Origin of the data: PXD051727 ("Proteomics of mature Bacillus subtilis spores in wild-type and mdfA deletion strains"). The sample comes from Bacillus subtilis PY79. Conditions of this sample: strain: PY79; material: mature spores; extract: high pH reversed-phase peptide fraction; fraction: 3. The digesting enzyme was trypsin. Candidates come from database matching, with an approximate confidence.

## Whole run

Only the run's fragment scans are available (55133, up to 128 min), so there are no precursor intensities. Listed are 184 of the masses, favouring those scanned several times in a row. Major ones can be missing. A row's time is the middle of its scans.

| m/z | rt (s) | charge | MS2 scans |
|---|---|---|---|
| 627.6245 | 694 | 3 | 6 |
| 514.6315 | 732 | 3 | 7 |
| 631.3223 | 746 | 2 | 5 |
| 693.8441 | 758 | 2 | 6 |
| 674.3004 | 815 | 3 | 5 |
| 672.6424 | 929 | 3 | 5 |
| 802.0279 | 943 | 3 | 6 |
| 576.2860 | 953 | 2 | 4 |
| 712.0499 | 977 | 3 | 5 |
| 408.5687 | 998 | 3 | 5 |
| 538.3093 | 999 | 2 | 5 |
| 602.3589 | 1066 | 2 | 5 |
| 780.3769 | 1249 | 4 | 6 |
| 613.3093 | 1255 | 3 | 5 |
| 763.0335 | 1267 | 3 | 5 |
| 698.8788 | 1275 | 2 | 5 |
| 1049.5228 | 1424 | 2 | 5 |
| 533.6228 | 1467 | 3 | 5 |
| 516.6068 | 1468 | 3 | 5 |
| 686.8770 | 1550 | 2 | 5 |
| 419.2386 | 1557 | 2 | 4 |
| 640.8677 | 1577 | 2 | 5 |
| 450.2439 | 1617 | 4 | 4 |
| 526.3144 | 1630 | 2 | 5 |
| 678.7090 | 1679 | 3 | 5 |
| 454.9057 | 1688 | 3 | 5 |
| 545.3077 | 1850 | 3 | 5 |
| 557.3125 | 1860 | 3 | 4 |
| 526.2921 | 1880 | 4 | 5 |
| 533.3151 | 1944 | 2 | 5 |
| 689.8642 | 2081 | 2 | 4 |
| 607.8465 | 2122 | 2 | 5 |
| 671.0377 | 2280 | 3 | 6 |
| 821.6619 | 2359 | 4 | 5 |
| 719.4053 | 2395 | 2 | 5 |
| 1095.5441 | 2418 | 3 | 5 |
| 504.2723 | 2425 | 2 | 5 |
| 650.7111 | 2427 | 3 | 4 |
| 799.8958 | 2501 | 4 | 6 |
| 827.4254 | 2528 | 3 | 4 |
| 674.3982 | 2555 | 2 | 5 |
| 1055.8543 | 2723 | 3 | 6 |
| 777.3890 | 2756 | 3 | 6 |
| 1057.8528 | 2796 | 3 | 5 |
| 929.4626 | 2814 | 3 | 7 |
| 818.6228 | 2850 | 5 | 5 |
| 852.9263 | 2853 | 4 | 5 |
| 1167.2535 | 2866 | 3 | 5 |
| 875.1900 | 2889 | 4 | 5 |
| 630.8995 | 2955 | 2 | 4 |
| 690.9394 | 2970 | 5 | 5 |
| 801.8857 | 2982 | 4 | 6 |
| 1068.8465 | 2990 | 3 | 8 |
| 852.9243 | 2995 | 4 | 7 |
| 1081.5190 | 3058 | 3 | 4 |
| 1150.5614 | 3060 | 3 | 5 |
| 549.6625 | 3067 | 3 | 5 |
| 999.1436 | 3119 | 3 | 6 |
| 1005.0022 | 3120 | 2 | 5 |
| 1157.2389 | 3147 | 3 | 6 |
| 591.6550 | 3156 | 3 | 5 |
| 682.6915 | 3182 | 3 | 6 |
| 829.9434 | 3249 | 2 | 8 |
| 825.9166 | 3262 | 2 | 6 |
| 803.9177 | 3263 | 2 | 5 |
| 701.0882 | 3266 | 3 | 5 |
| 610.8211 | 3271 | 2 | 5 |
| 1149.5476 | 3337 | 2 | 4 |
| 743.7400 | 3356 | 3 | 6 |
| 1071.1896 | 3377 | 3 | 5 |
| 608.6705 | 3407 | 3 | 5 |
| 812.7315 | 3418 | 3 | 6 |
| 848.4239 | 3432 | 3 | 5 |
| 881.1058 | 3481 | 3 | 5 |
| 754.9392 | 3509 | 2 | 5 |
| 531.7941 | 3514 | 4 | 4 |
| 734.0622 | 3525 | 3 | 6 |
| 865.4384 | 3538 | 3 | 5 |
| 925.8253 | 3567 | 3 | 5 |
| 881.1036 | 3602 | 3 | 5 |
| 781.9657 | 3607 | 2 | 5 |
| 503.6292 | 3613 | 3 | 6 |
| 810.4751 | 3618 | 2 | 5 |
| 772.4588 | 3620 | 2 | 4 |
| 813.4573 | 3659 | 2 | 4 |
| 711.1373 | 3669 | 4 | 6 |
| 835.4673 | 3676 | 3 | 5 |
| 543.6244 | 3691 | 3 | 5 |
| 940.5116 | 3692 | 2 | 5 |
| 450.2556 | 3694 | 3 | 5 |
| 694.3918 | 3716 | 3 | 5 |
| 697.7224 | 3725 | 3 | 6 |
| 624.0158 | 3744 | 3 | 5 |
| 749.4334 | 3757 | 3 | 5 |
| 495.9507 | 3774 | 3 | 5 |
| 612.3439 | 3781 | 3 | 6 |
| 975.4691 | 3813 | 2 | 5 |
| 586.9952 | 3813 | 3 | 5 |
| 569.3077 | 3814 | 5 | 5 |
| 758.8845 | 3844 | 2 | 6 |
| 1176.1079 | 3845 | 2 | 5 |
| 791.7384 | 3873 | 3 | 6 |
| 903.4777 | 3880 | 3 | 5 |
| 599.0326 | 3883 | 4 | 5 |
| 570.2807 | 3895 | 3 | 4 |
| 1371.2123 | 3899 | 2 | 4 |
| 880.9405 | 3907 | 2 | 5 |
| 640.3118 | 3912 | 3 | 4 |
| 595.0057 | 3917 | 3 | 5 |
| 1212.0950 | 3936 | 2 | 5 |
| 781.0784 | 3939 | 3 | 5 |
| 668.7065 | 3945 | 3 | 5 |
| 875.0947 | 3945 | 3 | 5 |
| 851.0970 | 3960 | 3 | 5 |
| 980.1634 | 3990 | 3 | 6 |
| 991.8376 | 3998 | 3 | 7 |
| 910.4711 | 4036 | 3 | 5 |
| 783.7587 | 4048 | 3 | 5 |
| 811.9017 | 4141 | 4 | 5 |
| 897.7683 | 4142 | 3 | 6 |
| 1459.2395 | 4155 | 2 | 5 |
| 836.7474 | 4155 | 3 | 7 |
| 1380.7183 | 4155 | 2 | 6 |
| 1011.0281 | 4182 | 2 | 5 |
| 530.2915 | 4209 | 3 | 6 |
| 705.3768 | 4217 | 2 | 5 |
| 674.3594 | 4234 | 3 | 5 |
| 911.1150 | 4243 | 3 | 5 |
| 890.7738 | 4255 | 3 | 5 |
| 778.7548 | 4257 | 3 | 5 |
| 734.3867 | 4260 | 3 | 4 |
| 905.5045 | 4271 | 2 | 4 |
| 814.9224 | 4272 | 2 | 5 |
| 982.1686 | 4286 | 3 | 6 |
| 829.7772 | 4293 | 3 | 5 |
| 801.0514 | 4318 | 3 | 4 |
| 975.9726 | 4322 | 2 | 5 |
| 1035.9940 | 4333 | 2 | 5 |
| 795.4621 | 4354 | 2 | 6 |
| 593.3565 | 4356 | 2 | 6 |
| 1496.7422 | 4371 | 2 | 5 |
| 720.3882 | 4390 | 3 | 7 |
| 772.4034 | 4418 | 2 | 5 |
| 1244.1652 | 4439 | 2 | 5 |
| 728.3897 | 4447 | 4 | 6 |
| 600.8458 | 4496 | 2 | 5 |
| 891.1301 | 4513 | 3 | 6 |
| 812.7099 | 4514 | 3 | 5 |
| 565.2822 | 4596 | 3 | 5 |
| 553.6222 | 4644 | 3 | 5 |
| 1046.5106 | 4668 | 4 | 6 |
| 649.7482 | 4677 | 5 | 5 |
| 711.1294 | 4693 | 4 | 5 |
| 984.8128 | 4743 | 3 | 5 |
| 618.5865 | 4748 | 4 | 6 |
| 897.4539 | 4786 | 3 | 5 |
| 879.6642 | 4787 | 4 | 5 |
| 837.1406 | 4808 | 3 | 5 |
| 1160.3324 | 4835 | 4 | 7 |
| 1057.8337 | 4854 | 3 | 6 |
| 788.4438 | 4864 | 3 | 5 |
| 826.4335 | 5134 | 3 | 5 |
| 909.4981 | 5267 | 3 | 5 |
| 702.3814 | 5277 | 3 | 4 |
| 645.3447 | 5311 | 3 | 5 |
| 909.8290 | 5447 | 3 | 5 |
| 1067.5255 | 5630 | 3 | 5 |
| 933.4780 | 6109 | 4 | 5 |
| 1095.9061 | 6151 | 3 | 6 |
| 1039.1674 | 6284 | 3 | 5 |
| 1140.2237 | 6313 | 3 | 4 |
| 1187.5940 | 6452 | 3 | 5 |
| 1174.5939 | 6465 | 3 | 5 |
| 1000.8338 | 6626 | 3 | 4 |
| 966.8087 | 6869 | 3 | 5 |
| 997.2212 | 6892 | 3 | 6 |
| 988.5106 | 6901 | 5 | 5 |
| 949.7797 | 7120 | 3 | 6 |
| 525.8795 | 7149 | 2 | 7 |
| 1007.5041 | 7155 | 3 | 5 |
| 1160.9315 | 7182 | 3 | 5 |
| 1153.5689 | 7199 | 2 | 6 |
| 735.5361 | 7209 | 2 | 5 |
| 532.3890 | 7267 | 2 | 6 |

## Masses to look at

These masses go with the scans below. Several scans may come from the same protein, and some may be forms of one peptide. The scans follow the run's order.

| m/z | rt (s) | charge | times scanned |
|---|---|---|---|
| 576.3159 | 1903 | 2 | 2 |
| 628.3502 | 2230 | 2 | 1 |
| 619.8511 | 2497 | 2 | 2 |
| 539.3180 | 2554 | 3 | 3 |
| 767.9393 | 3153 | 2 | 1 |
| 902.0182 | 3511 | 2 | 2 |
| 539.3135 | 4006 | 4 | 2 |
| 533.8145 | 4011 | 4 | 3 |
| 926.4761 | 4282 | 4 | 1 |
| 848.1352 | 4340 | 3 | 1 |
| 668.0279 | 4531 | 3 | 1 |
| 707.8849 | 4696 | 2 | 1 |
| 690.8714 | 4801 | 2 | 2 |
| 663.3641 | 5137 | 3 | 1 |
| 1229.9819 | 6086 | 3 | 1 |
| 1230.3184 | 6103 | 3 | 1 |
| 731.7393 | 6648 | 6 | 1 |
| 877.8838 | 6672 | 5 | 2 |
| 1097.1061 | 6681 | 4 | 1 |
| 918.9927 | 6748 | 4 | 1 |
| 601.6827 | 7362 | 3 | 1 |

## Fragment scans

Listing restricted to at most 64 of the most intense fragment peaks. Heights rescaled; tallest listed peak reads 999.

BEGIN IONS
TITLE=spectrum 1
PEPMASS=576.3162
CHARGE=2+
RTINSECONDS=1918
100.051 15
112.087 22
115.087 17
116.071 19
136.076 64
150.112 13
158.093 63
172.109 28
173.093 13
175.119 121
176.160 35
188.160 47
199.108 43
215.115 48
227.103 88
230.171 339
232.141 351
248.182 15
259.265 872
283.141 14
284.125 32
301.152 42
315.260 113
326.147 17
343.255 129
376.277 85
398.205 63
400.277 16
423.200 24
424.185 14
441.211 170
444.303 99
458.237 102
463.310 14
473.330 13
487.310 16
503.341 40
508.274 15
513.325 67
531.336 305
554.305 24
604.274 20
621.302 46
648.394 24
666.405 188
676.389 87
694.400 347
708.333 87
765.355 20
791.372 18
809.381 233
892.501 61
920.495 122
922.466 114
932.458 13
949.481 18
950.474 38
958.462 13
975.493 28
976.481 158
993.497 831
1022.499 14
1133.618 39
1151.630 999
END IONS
Assignment: [+229.1629]-LTSYPEGR
Match confidence: secure
Peak identities:
Imm-R-NH3: 112.087
Imm-Y: 136.076
y1-NH3: 158.093
y1: 175.119
y2-NH3: 215.115
whole tag: 230.171
y2: 232.141
int. PEG: 284.125
a1: 315.260
b1: 343.255
y4-NH3: 441.211
b2: 444.303
y4: 458.237
a3: 503.341
b3-H2O: 513.325
b3: 531.336
y5-NH3: 604.274
y5: 621.302
a4: 666.405
b4-H2O: 676.389
b4: 694.400
y6: 708.333
y7-H2O: 791.372
y7: 809.381
a6: 892.501
b6: 920.495
parent: 1151.630

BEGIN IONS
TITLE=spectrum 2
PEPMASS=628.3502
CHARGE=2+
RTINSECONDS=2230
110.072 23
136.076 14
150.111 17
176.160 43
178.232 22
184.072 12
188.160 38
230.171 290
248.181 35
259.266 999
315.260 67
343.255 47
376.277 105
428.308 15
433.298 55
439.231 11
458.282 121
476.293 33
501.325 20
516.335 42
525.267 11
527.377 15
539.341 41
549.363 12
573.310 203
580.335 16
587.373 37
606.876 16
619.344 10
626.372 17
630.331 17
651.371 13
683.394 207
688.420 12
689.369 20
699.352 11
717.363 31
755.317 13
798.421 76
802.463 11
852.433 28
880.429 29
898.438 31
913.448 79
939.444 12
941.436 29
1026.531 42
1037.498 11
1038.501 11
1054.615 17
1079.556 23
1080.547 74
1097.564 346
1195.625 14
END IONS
Assignment: [+229.1629]-LDDGSYK[+229.1629]
Match confidence: secure
Peak identities:
Imm-Y: 136.076
whole tag: 230.171
a1: 315.260
b1: 343.255
y1: 376.277
b2: 458.282
y2: 539.341
b3: 573.310
parent-H2O 2+: 619.344
y3: 626.372
b4: 630.331
y4: 683.394
a5: 689.369
b5-H2O: 699.352
b5: 717.363
y5: 798.421
a6: 852.433
b6: 880.429
y6: 913.448

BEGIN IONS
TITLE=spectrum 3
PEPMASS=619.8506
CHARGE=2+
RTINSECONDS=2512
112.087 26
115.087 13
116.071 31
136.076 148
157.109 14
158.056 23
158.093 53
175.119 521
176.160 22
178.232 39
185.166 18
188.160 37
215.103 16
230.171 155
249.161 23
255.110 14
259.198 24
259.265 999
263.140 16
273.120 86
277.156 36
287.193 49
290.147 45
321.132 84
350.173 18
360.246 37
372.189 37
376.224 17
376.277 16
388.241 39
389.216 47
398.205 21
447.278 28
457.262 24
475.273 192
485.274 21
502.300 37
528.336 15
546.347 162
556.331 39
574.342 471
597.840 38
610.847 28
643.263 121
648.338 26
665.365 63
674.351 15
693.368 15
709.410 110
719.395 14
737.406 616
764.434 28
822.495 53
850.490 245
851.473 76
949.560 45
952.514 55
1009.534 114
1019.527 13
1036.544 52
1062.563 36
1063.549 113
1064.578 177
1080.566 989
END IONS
Assignment: [+229.1629]-GTSVYLVDR
Match confidence: secure
Peak identities:
Imm-R-NH3: 112.087
Imm-Y: 136.076
y1-H2O: 157.109
y1-NH3: 158.093
y1: 175.119
int. VD: 215.103
whole tag: 230.171
int. YL-CO: 249.161
a1: 259.198
int. VY: 263.140
y2-NH3: 273.120
int. YL: 277.156
b1: 287.193
y2: 290.147
int. SVY: 350.173
a2: 360.246
y3-NH3: 372.189
int. VYL: 376.224
b2: 388.241
y3: 389.216
a3: 447.278
b3-H2O: 457.262
b3: 475.273
y4-NH3: 485.274
y4: 502.300
a4: 546.347
b4-H2O: 556.331
b4: 574.342
parent-H2O 2+: 610.847
y5-NH3: 648.338
y5: 665.365
a5: 709.410
b5-H2O: 719.395
b5: 737.406
y6: 764.434
a6: 822.495
b6: 850.490
y7: 851.473
b7: 949.560
y8: 952.514
b8: 1064.578

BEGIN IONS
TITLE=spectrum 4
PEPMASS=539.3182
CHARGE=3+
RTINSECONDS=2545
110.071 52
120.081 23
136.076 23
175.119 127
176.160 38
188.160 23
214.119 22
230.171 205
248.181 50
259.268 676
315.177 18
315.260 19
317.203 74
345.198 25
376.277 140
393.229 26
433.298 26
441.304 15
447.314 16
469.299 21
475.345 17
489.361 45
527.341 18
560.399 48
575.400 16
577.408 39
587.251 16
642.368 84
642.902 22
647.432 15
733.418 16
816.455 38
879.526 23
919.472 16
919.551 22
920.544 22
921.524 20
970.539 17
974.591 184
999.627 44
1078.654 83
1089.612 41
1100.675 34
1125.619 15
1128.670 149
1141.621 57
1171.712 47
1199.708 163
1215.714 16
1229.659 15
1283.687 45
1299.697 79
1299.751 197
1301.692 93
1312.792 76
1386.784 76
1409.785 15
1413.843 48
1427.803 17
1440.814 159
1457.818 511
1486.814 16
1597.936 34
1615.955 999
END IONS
Assignment: [+229.1629]-SPIDK[+229.1629]EALER
Match confidence: secure
Peak identities:
y1: 175.119
whole tag: 230.171
b1: 317.203
b3: 527.341
b4: 642.368
y6: 974.591
b5: 999.627
y7: 1089.612
a6: 1100.675
b6: 1128.670
a7: 1171.712
b7: 1199.708
y9: 1299.751
b8: 1312.792
parent: 1615.955

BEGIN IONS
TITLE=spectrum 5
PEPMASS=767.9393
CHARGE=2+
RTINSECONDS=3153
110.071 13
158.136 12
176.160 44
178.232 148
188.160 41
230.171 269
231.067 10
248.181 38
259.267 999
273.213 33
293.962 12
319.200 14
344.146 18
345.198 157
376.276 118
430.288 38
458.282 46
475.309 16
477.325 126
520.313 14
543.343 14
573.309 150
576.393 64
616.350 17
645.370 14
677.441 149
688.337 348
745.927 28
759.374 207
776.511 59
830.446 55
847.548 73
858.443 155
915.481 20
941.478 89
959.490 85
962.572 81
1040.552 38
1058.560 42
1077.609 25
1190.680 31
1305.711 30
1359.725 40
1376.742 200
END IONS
Assignment: [+229.1629]-DLDDAVTVTK[+229.1629]
Match confidence: secure
Peak identities:
whole tag: 230.171
int. LDD: 344.146
b1: 345.198
y1: 376.276
a2: 430.288
b2: 458.282
y2: 477.325
b3: 573.309
y3: 576.393
y4: 677.441
b4: 688.337
b5: 759.374
y5: 776.511
a6: 830.446
y6: 847.548
b6: 858.443
b7-H2O: 941.478
b7: 959.490
y7: 962.572
b8-H2O: 1040.552
b8: 1058.560
y8: 1077.609
y9: 1190.680

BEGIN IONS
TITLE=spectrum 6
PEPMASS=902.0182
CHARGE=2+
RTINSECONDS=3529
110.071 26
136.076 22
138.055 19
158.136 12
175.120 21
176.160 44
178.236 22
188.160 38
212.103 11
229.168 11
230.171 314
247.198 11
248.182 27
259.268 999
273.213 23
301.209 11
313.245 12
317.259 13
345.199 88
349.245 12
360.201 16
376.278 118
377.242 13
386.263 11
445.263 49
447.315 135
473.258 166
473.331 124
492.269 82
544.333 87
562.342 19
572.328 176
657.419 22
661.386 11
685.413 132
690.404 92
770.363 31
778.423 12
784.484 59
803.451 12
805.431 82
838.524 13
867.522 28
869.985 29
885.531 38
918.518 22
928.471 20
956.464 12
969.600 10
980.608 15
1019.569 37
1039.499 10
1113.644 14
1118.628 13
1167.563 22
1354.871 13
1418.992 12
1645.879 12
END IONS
Assignment: [+229.1629]-DQVIVTIDGADAK[+229.1629]
Match confidence: secure
Peak identities:
whole tag: 230.171
b1: 345.199
y1: 376.278
a2: 445.263
y2: 447.315
b2: 473.258
a3: 544.333
y3: 562.342
b3: 572.328
a4: 657.419
b4: 685.413
y5: 690.404
b5: 784.484
y6: 805.431
b6-H2O: 867.522
b6: 885.531
y7: 918.518
b7-H2O: 980.608
y8: 1019.569
b8: 1113.644
y9: 1118.628

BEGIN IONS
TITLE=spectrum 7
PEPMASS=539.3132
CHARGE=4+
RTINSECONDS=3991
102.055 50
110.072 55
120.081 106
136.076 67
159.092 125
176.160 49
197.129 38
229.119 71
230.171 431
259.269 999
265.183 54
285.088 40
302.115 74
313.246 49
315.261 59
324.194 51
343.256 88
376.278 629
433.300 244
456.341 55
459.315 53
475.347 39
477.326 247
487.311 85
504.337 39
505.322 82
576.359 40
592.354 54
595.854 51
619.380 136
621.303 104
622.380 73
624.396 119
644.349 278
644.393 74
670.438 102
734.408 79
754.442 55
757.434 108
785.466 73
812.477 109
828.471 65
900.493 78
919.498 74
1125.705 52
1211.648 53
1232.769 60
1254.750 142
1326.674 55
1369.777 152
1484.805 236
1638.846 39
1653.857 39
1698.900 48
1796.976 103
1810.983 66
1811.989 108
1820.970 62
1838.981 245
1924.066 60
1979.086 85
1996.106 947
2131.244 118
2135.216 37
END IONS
Assignment: [+229.1629]-ILVDDDEELK[+229.1629]QK[+229.1629] with a sodium ion in place of a proton (+21.982 Da); the site is not settled
Match confidence: probable
Peak identities:
Imm-E: 102.055
whole tag: 230.171
a1: 315.261
b1: 343.256
y1: 376.278
b2: 456.341
y2-NH3: 487.311
y2: 504.337
int. E[+21.9819]LK[+229.1629]: 622.380
b4: 670.438
b5: 785.466
b6: 900.493
y5: 1125.705
y6: 1254.750
y7: 1369.777
y8: 1484.805
y10: 1698.900
y11: 1811.989

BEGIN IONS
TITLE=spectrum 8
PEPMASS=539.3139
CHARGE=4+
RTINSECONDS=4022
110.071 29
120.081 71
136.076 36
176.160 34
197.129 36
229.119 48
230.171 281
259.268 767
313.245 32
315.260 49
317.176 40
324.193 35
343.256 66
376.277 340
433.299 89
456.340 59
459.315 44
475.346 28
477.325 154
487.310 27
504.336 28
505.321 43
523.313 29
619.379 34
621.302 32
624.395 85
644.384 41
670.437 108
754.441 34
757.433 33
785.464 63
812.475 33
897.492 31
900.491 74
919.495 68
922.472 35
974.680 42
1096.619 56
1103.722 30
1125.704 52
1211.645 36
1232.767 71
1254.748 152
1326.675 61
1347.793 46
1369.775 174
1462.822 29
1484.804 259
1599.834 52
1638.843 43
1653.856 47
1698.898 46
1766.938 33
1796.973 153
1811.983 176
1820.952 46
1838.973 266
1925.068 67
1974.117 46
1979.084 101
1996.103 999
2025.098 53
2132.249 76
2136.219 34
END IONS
The same precursor as scan 7. Recurring here: that scan's y1, y2, y5, y6, y7, y8, y10 and y11.
Assignment: [+229.1629]-ILVDDDEELK[+229.1629]QK[+229.1629] + a sodium ion in place of a proton (+21.982 Da) (site open)
Match confidence: probable
Peak identities:
whole tag: 230.171
a1: 315.260
b1: 343.256
y1: 376.277
b2: 456.340
y2-NH3: 487.310
y2: 504.336
b4: 670.437
b5: 785.464
y11-H2O 2+: 897.492
b6: 900.491
y4: 974.680
y5: 1125.704
y6: 1254.748
y7: 1369.775
y8: 1484.804
y9: 1599.834
y10: 1698.898
y11: 1811.983

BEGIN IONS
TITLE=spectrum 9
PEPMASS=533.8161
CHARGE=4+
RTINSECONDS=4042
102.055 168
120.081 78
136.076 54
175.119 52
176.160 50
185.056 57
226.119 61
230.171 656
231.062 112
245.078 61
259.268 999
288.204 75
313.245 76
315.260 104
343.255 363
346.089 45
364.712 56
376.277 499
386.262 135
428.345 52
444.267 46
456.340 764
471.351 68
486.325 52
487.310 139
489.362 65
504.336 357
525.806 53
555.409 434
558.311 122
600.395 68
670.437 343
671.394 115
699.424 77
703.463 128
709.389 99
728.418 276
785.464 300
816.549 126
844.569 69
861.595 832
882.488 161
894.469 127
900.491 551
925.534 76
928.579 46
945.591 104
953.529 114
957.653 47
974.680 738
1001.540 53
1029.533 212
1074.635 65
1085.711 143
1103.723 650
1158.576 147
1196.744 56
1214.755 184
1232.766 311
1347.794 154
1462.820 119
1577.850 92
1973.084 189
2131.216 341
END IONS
Against scan 7, the neutral mass is about 21.99 Da lighter. The peaks in common include scan 7's b1, b2, b4, b5, b6, y1 and y2. Shifted by that mass: that scan's y5 to 1103.723, y6 to 1232.766, y7 to 1347.794, y8 to 1462.820.
Assignment: [+229.1629]-ILVDDDEELK[+229.1629]QK[+229.1629]
Match confidence: secure
Peak identities:
Imm-E: 102.055
whole tag: 230.171
int. DD: 231.062
int. DE: 245.078
a1: 315.260
b1: 343.255
int. DDD: 346.089
y1: 376.277
a2: 428.345
b2: 456.340
int. LK[+229.1629]: 471.351
y2-H2O: 486.325
y2-NH3: 487.310
y2: 504.336
b3: 555.409
int. ELK[+229.1629]: 600.395
b4: 670.437
b5: 785.464
y3-NH3: 844.569
y3: 861.595
b6-H2O: 882.488
b6: 900.491
y4-NH3: 957.653
y4: 974.680
a7: 1001.540
b7: 1029.533
y5-H2O: 1085.711
y5: 1103.723
b8: 1158.576
y6-H2O: 1214.755
y6: 1232.766
y7: 1347.794
y8: 1462.820
y9: 1577.850

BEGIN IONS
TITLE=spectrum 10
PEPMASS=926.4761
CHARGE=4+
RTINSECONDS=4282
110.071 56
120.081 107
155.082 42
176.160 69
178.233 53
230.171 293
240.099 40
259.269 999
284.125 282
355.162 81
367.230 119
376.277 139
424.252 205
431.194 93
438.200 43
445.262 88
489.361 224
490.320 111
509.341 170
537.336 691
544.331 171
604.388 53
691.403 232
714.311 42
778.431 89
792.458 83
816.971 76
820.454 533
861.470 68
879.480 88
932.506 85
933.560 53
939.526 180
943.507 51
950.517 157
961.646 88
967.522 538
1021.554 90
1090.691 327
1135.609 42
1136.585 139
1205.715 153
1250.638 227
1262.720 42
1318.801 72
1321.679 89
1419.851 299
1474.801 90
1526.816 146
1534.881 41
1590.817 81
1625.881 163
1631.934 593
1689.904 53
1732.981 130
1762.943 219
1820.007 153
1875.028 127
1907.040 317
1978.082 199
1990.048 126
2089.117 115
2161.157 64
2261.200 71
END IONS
Assignment: [+229.1629]-HGLPGEFPADAM[+15.9949]EQASSTPDTIDEK[+229.1629]DLK[+229.1629]
Match confidence: secure
Peak identities:
Imm-H: 110.071
Imm-F: 120.081
int. PG: 155.082
whole tag: 230.171
int. PGE: 284.125
int. PADA: 355.162
b1: 367.230
y1: 376.277
b2: 424.252
int. PGEF: 431.194
y2: 489.361
a3: 509.341
b3: 537.336
y3: 604.388
a6: 792.458
b6: 820.454
a7: 939.526
y4: 961.646
b7: 967.522
y5: 1090.691
b9: 1135.609
y6: 1205.715
b10: 1250.638
y7: 1318.801
b11: 1321.679
y8: 1419.851
y9: 1534.881
y10: 1631.934
y11: 1732.981
y12: 1820.007
y13: 1907.040
y14: 1978.082
y15-NH3: 2089.117

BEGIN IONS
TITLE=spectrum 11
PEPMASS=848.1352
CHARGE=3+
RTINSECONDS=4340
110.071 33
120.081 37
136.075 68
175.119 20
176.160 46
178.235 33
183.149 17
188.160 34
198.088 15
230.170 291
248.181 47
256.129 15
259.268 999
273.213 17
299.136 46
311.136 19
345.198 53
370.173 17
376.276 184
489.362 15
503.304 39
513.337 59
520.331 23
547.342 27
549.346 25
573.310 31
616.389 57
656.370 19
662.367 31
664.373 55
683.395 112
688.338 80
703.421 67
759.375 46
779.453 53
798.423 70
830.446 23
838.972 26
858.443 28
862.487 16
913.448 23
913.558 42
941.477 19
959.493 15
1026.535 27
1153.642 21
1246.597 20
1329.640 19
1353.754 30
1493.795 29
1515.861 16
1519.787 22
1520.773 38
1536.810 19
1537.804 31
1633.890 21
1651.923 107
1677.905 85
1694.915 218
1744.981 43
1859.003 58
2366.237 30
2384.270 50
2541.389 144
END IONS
Compared with scan 5, the neutral mass is about 1007.52 Da heavier. The peaks in common include scan 5's b1, b3, b4, b5, b6, b7 and y1.
Assignment: [+229.1629]-DLDDAVTVTK[+229.1629]LDDGSYK[+229.1629]
Match confidence: secure
Peak identities:
Imm-Y: 136.075
whole tag: 230.170
b1: 345.198
y1: 376.276
b3: 573.310
y4: 683.395
b4: 688.338
b5: 759.375
y5: 798.423
a6: 830.446
b6: 858.443
y6: 913.448
b7-H2O: 941.477
b7: 959.493
y7: 1026.535
b12: 1744.981

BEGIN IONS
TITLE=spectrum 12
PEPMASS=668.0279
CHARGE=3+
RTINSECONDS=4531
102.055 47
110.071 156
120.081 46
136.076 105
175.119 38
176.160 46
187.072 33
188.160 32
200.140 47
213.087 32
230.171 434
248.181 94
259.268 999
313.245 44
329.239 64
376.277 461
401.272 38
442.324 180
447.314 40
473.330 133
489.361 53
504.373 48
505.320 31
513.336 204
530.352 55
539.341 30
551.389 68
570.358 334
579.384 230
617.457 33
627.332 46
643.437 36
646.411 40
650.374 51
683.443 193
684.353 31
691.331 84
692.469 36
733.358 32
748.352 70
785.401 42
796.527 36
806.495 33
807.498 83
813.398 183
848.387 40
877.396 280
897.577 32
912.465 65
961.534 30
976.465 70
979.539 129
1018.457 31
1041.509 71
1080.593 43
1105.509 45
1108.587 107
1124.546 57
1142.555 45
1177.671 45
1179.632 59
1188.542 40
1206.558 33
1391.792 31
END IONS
Assignment: [+229.1629]-M[+15.9949]NAEGEVETILGHK[+229.1629]
Match confidence: secure
Peak identities:
Imm-E: 102.055
Imm-H: 110.071
whole tag: 230.171
y1: 376.277
y2: 513.336
y3: 570.358
b4-CH4SO: 627.332
y4: 683.443
b5-CH4SO: 684.353
b4: 691.331
b5: 748.352
y5: 796.527
b6-CH4SO: 813.398
b6: 877.396
y6: 897.577
b7-CH4SO: 912.465
b7: 976.465
b8-CH4SO: 1041.509
b8: 1105.509
b9-CH4SO: 1142.555
b9-H2O: 1188.542
b9: 1206.558

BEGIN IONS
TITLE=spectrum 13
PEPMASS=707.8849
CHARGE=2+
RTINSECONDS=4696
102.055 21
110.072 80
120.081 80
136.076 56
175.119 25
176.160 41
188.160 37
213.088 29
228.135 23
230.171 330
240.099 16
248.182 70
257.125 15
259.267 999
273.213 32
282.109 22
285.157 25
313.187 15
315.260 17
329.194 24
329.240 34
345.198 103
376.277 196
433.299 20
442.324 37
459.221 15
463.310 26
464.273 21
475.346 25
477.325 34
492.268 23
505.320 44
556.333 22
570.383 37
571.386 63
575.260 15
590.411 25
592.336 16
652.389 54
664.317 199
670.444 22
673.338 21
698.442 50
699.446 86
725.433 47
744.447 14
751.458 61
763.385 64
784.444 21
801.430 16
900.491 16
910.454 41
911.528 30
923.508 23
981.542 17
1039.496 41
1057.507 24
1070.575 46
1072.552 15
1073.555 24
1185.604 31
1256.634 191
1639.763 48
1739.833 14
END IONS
Assignment: [+229.1629]-DFGDVFEK[+229.1629]
Match confidence: secure
Peak identities:
Imm-E: 102.055
Imm-F: 120.081
whole tag: 230.171
b1: 345.198
y1: 376.277
a2: 464.273
b2: 492.268
y2: 505.320
y3: 652.389
b4: 664.317
y4: 751.458
b5: 763.385
b6: 910.454
y6: 923.508
b7: 1039.496
y7: 1070.575

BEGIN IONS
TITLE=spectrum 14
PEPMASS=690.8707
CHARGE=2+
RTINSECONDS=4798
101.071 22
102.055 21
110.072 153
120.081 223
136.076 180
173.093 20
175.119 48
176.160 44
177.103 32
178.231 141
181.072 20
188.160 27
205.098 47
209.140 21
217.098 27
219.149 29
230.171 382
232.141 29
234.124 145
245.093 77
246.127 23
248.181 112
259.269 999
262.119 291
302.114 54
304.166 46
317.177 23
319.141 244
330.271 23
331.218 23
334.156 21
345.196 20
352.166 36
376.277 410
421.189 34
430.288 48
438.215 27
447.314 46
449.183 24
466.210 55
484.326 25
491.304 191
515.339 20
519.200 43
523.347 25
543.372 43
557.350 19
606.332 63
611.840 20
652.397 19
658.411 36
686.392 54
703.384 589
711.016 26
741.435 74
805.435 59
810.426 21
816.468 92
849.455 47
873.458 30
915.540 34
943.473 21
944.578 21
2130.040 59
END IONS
Assignment: NFGFVIPDDK[+229.1629]
Match confidence: secure
Peak identities:
Imm-F: 120.081
int. FG-CO: 177.103
int. FG: 205.098
whole tag: 230.171
a2: 234.124
b2-NH3: 245.093
b2: 262.119
b3-NH3: 302.114
int. GFV: 304.166
b3: 319.141
int. FGF: 352.166
y1: 376.277
a4: 438.215
b4-NH3: 449.183
b4: 466.210
y2: 491.304
y3: 606.332
y4: 703.384
y5: 816.468
y6: 915.540

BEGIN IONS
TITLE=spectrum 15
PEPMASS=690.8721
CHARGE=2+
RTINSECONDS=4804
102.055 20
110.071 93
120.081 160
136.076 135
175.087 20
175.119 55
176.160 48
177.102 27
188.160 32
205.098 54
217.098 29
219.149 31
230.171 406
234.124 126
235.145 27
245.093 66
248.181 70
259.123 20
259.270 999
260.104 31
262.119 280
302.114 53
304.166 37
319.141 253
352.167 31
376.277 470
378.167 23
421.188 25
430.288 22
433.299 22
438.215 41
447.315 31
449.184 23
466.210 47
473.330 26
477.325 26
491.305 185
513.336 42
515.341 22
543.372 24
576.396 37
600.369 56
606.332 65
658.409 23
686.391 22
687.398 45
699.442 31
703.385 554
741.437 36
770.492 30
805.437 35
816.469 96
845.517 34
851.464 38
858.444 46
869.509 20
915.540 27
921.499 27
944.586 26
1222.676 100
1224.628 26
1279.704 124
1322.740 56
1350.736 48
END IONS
Same precursor as scan 14 and at about the same time. The peaks in common include that scan's b3, b4, y1, y2, y3, y4, y5 and y6.
Assignment: NFGFVIPDDK[+229.1629]
Match confidence: secure
Peak identities:
Imm-F: 120.081
int. FG-CO: 177.102
int. FG: 205.098
whole tag: 230.171
a2: 234.124
b2-NH3: 245.093
b2: 262.119
b3-NH3: 302.114
int. GFV: 304.166
b3: 319.141
int. FGF: 352.167
y1: 376.277
a4: 438.215
b4-NH3: 449.184
b4: 466.210
y2: 491.305
y3: 606.332
y4: 703.385
y5: 816.469
y6: 915.540

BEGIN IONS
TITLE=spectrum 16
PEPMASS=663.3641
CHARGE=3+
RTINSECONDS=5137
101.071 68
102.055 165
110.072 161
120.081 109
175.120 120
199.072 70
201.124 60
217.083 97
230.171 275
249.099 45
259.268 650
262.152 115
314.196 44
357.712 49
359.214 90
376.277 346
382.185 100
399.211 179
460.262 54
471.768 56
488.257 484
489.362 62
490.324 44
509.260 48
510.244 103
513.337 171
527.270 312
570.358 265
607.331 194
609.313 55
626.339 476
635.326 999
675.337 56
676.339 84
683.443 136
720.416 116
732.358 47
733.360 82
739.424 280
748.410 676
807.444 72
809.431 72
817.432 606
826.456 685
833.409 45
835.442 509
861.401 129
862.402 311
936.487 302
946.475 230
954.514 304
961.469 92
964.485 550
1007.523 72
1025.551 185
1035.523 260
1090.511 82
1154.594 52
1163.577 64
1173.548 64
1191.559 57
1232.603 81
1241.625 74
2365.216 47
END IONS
Assignment: [+229.1629]-MNAEGEVETILGHK[+229.1629] as its M+2 isotope
Match confidence: probable
Peak identities:
Imm-E: 102.055
Imm-H: 110.072
whole tag: 230.171
y1: 376.277
y2: 513.337
y3: 570.358
b4: 675.337
b4 13C: 676.339
y4: 683.443
b5: 732.358
b5 13C: 733.360
a6: 833.409
b6: 861.401
b6 13C: 862.402

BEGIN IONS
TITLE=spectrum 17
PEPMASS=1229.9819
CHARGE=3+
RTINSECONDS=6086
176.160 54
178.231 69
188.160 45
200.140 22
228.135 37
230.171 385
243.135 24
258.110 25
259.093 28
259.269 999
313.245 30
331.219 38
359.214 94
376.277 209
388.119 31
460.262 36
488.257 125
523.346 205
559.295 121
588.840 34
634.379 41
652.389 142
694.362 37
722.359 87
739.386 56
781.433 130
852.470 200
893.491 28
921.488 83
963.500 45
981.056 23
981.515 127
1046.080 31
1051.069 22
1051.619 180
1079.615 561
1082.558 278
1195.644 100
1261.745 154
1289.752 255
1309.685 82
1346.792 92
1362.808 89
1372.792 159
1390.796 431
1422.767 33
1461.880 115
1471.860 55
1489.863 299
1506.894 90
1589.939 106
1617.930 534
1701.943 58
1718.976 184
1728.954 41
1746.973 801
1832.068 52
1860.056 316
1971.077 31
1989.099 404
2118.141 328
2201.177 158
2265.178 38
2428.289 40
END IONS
Assignment: [+229.1629]-EEAYK[+229.1629]PLTVQELEEM[+15.9949]LNITEAEEFK[+229.1629] as its M+1 isotope
Match confidence: secure
Peak identities:
int. VQ-CO: 200.140
int. VQ: 228.135
whole tag: 230.171
int. EL: 243.135
int. QE: 258.110
int. EE: 259.093
a1: 331.219
b1: 359.214
y1: 376.277
a2: 460.262
b2: 488.257
y2: 523.346
b3: 559.295
b6 2+: 588.840
y3-H2O: 634.379
y3: 652.389
a4: 694.362
b4: 722.359
y4: 781.433
y5: 852.470
y6-H2O: 963.500
y6: 981.515
b14-NH3 2+: 1051.069
a5: 1051.619
b5: 1079.615
y7: 1082.558
y8: 1195.644
b7: 1289.752
y9: 1309.685
a8: 1362.808
b8-H2O: 1372.792
b8: 1390.796
y10: 1422.767
a9: 1461.880
b9-H2O: 1471.860
b9: 1489.863
a10: 1589.939
b10: 1617.930
a11: 1718.976
b11-H2O: 1728.954
b11: 1746.973
a12: 1832.068
b12: 1860.056
b13-H2O: 1971.077
b13: 1989.099
b14: 2118.141
b15-CH4SO: 2201.177
b15: 2265.178

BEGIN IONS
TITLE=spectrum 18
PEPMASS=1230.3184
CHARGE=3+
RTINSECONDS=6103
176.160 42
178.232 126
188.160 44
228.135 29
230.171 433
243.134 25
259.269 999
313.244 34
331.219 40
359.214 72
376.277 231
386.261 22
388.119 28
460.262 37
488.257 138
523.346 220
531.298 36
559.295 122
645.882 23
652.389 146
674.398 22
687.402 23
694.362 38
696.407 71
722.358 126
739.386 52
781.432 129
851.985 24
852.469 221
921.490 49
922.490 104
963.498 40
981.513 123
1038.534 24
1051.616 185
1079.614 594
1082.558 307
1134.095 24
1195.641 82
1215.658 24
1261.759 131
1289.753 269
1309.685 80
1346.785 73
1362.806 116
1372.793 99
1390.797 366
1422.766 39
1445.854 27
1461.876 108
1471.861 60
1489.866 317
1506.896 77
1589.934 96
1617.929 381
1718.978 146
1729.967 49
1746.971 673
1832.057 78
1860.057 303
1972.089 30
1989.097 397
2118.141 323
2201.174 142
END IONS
Assignment: [+229.1629]-EEAYK[+229.1629]PLTVQELEEM[+15.9949]LNITEAEEFK[+229.1629] as its M+2 isotope
Match confidence: secure
Peak identities:
int. VQ: 228.135
whole tag: 230.171
int. EL: 243.134
a1: 331.219
b1: 359.214
y1: 376.277
a2: 460.262
b2: 488.257
y2: 523.346
a3: 531.298
b3: 559.295
y3: 652.389
a4: 694.362
b4: 722.358
y4: 781.432
y5: 852.469
y6-H2O: 963.498
y6: 981.513
a5: 1051.616
b5: 1079.614
y7: 1082.558
y8: 1195.641
a7: 1261.759
b7: 1289.753
y9: 1309.685
a8: 1362.806
b8-H2O: 1372.793
b8: 1390.797
y10: 1422.766
a9: 1461.876
b9-H2O: 1471.861
b9: 1489.866
a10: 1589.934
b10: 1617.929
a11: 1718.978
b11: 1746.971
a12: 1832.057
b12: 1860.057
b13-NH3: 1972.089
b13: 1989.097
b14: 2118.141
b15-CH4SO: 2201.174

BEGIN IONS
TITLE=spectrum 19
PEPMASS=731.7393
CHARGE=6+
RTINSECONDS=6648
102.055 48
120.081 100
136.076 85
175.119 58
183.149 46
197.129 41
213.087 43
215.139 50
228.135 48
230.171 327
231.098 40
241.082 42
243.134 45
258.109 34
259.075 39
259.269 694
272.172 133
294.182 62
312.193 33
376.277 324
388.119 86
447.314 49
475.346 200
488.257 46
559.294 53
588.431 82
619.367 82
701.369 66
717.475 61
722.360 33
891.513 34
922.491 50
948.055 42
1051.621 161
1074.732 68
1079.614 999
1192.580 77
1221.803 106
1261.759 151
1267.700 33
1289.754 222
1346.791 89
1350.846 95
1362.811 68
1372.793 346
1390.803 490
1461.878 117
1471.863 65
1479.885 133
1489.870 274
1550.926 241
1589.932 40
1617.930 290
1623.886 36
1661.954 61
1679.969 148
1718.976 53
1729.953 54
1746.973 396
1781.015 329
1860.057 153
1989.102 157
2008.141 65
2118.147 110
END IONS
Assignment: [+229.1629]-EEAYK[+229.1629]PLTVQELEEM[+15.9949]LNITEAEEFK[+229.1629]ELVK[+229.1629]
Match confidence: secure
Peak identities:
Imm-E: 102.055
Imm-F: 120.081
Imm-Y: 136.076
int. LT-H2O: 197.129
int. TE-H2O: 213.087
int. LT: 215.139
int. VQ: 228.135
whole tag: 230.171
int. TE: 231.098
int. EL: 243.134
int. QE: 258.109
int. PLT-H2O: 294.182
int. PLT: 312.193
y1: 376.277
y2: 475.346
b2: 488.257
b3: 559.294
y3: 588.431
y4: 717.475
b4: 722.360
a5: 1051.621
y5: 1074.732
b5: 1079.614
y6: 1221.803
a7: 1261.759
b7: 1289.754
y7: 1350.846
a8: 1362.811
b8-H2O: 1372.793
b8: 1390.803
y8-H2O: 1461.878
b9-H2O: 1471.863
y8: 1479.885
b9: 1489.870
y9: 1550.926
a10: 1589.932
b10: 1617.930
y10-H2O: 1661.954
y10: 1679.969
a11: 1718.976
b11-NH3: 1729.953
b11: 1746.973
y11: 1781.015
b12: 1860.057
b13: 1989.102
y13: 2008.141
b14: 2118.147

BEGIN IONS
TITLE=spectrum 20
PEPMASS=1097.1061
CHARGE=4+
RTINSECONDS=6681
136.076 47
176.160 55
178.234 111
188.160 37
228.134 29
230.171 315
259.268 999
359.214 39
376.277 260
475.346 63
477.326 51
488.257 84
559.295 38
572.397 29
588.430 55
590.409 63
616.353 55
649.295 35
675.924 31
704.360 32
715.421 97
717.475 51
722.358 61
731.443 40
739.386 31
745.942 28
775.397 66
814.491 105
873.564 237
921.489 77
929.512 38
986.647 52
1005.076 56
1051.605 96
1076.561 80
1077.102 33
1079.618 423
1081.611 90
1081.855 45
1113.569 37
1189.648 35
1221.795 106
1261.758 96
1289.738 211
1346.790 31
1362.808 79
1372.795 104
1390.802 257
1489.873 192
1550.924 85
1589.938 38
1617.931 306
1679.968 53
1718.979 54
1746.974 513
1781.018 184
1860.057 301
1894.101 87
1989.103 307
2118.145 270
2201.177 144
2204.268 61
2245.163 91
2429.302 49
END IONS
The same neutral mass as scan 19, in a different charge state. Shared peaks include that scan's y1, y2, y3, y4, y6, y9, y10 and y11.
Assignment: [+229.1629]-EEAYK[+229.1629]PLTVQELEEM[+15.9949]LNITEAEEFK[+229.1629]ELVK[+229.1629]
Match confidence: secure
Peak identities:
Imm-Y: 136.076
int. VQ: 228.134
whole tag: 230.171
b1: 359.214
y1: 376.277
y2: 475.346
b2: 488.257
b3: 559.295
y3: 588.430
y7 2+: 675.924
y4: 717.475
b4: 722.358
y8-H2O 2+: 731.443
b5: 1079.618
y6: 1221.795
a8: 1362.808
b8-H2O: 1372.795
b8: 1390.802
b9: 1489.873
y9: 1550.924
a10: 1589.938
b10: 1617.931
y10: 1679.968
a11: 1718.979
b11: 1746.974
y11: 1781.018
b12: 1860.057
y12: 1894.101
b13: 1989.103
b14: 2118.145
b15-CH4SO: 2201.177
y15-CH4SO: 2204.268

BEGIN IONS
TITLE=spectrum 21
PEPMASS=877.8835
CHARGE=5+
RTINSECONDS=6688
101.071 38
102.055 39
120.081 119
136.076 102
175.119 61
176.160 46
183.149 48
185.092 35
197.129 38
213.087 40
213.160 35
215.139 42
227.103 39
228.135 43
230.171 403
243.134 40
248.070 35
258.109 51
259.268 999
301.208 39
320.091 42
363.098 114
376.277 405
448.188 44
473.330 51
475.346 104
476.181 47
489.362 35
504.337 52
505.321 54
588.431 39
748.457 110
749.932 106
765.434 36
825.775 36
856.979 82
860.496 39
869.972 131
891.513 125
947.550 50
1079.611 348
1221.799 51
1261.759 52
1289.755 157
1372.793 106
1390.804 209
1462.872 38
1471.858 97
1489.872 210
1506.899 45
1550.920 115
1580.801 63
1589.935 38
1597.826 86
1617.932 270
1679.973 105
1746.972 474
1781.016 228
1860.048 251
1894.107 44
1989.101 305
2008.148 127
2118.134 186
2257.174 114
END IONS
The same neutral mass as scan 19, at another charge. Recurring here: that scan's y1, y2, y3, y6, y9, y10, y11 and y13.
Assignment: [+229.1629]-EEAYK[+229.1629]PLTVQELEEM[+15.9949]LNITEAEEFK[+229.1629]ELVK[+229.1629]
Match confidence: secure
Peak identities:
Imm-Q: 101.071
Imm-E: 102.055
Imm-F: 120.081
Imm-Y: 136.076
int. LT-H2O: 197.129
int. LV: 213.160
int. LT: 215.139
int. VQ: 228.135
whole tag: 230.171
int. EL: 243.134
int. QE: 258.109
y1: 376.277
y2: 475.346
y3: 588.431
y12 2+: 947.550
b5: 1079.611
y6: 1221.799
a7: 1261.759
b7: 1289.755
b8-H2O: 1372.793
b8: 1390.804
y8-NH3: 1462.872
b9-H2O: 1471.858
b9: 1489.872
y9: 1550.920
a10: 1589.935
b10: 1617.932
y10: 1679.973
b11: 1746.972
y11: 1781.016
b12: 1860.048
y12: 1894.107
b13: 1989.101
y13: 2008.148
b14: 2118.134

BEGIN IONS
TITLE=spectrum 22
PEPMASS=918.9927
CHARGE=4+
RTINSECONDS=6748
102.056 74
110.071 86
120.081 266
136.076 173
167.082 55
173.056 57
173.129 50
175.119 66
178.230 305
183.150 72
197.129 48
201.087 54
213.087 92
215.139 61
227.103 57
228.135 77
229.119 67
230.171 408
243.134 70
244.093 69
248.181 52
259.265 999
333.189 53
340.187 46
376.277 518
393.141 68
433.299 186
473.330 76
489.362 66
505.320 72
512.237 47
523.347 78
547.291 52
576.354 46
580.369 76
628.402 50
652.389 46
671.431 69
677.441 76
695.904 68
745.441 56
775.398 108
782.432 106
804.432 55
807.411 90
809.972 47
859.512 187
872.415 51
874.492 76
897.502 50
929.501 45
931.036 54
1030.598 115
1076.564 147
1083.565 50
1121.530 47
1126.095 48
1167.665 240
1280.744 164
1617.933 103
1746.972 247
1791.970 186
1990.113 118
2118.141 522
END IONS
Assignment: [+229.1629]-EEAYK[+229.1629]PLTVQELEEMLNITEAEEFK[+229.1629] as its M+2 isotope
Match confidence: probable
Peak identities:
Imm-E: 102.056
Imm-F: 120.081
Imm-Y: 136.076
whole tag: 230.171
y1: 376.277
y2: 523.347
y3: 652.389
b8 2+: 695.904
b9 2+: 745.441
b10: 1617.933
b11: 1746.972
b14: 2118.141

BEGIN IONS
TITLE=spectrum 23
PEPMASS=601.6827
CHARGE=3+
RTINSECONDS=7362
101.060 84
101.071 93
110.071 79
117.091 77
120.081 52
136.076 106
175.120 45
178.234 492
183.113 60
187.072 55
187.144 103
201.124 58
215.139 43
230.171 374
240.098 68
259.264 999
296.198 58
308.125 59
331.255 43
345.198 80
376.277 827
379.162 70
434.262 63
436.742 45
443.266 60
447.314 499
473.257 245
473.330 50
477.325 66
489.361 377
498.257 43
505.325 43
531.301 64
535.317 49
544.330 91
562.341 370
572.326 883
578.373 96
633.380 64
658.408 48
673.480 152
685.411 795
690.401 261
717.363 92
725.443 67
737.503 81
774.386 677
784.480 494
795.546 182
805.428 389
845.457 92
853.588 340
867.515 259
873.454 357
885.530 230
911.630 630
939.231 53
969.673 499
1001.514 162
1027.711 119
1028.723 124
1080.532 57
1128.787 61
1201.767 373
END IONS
Same neutral mass as scan 6, at another charge, but 64 min later. Recurring here: scan 6's b4, b5, b6, y1, y2, y3, y5 and y6.
Assignment: [+229.1629]-DQVIVTIDGADAK[+229.1629]
Match confidence: secure
Peak identities:
Imm-Q: 101.071
int. VT-H2O: 183.113
int. AD: 187.072
int. TI-CO: 187.144
int. VT: 201.124
int. TI: 215.139
whole tag: 230.171
b1: 345.198
y1: 376.277
y2: 447.314
b2: 473.257
a3: 544.330
y3: 562.341
b3: 572.326
y4: 633.380
b4: 685.411
y5: 690.401
b5: 784.480
y6: 805.428
b6-H2O: 867.515
b6: 885.530

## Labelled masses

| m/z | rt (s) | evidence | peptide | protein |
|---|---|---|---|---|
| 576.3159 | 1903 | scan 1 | [+229.1629]-LTSYPEGR | rnr |
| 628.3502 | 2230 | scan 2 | [+229.1629]-LDDGSYK[+229.1629] | rnr |
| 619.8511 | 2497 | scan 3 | [+229.1629]-GTSVYLVDR | rnr |
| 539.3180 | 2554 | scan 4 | [+229.1629]-SPIDK[+229.1629]EALER | rnr |
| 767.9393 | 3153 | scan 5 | [+229.1629]-DLDDAVTVTK[+229.1629] | rnr |
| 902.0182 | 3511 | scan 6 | [+229.1629]-DQVIVTIDGADAK[+229.1629] | rnr |
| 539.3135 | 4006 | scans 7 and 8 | [+229.1629]-ILVDDDEELK[+229.1629]QK[+229.1629], carrying a sodium ion in place of a proton (+21.982 Da) at an undetermined site | rnr |
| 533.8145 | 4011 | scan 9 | [+229.1629]-ILVDDDEELK[+229.1629]QK[+229.1629] | rnr |
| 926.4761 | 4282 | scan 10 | [+229.1629]-HGLPGEFPADAM[+15.9949]EQASSTPDTIDEK[+229.1629]DLK[+229.1629] | rnr |
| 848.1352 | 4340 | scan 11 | [+229.1629]-DLDDAVTVTK[+229.1629]LDDGSYK[+229.1629] | rnr |
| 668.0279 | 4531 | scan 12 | [+229.1629]-M[+15.9949]NAEGEVETILGHK[+229.1629] | rnr |
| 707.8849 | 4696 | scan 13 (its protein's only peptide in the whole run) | [+229.1629]-DFGDVFEK[+229.1629] | yvbH (rests on one peptide) |
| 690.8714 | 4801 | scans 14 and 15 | NFGFVIPDDK[+229.1629] | rnr |
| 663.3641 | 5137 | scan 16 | [+229.1629]-MNAEGEVETILGHK[+229.1629] as its M+2 isotope | rnr |
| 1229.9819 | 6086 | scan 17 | [+229.1629]-EEAYK[+229.1629]PLTVQELEEM[+15.9949]LNITEAEEFK[+229.1629] as its M+1 isotope | rnr |
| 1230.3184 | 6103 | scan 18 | [+229.1629]-EEAYK[+229.1629]PLTVQELEEM[+15.9949]LNITEAEEFK[+229.1629] as its M+2 isotope | rnr |
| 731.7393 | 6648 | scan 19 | [+229.1629]-EEAYK[+229.1629]PLTVQELEEM[+15.9949]LNITEAEEFK[+229.1629]ELVK[+229.1629] | rnr |
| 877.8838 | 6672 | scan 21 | [+229.1629]-EEAYK[+229.1629]PLTVQELEEM[+15.9949]LNITEAEEFK[+229.1629]ELVK[+229.1629] | rnr |
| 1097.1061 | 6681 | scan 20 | [+229.1629]-EEAYK[+229.1629]PLTVQELEEM[+15.9949]LNITEAEEFK[+229.1629]ELVK[+229.1629] | rnr |
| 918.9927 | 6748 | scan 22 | [+229.1629]-EEAYK[+229.1629]PLTVQELEEMLNITEAEEFK[+229.1629] as its M+2 isotope | rnr |
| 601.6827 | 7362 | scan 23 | [+229.1629]-DQVIVTIDGADAK[+229.1629] | rnr |

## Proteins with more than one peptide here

- Scans 1, 2, 3, 4, 5, 6, 7, 8, 9, 10, 11, 12, 14, 15, 16, 17, 18, 19, 20, 21, 22 and 23: 13 peptides of Ribonuclease R (rnr, O32231). These scans cover residues 16-44, 149-158, 184-205, 219-246, 253-282, 298-316 and 377-388 of its 779 residues.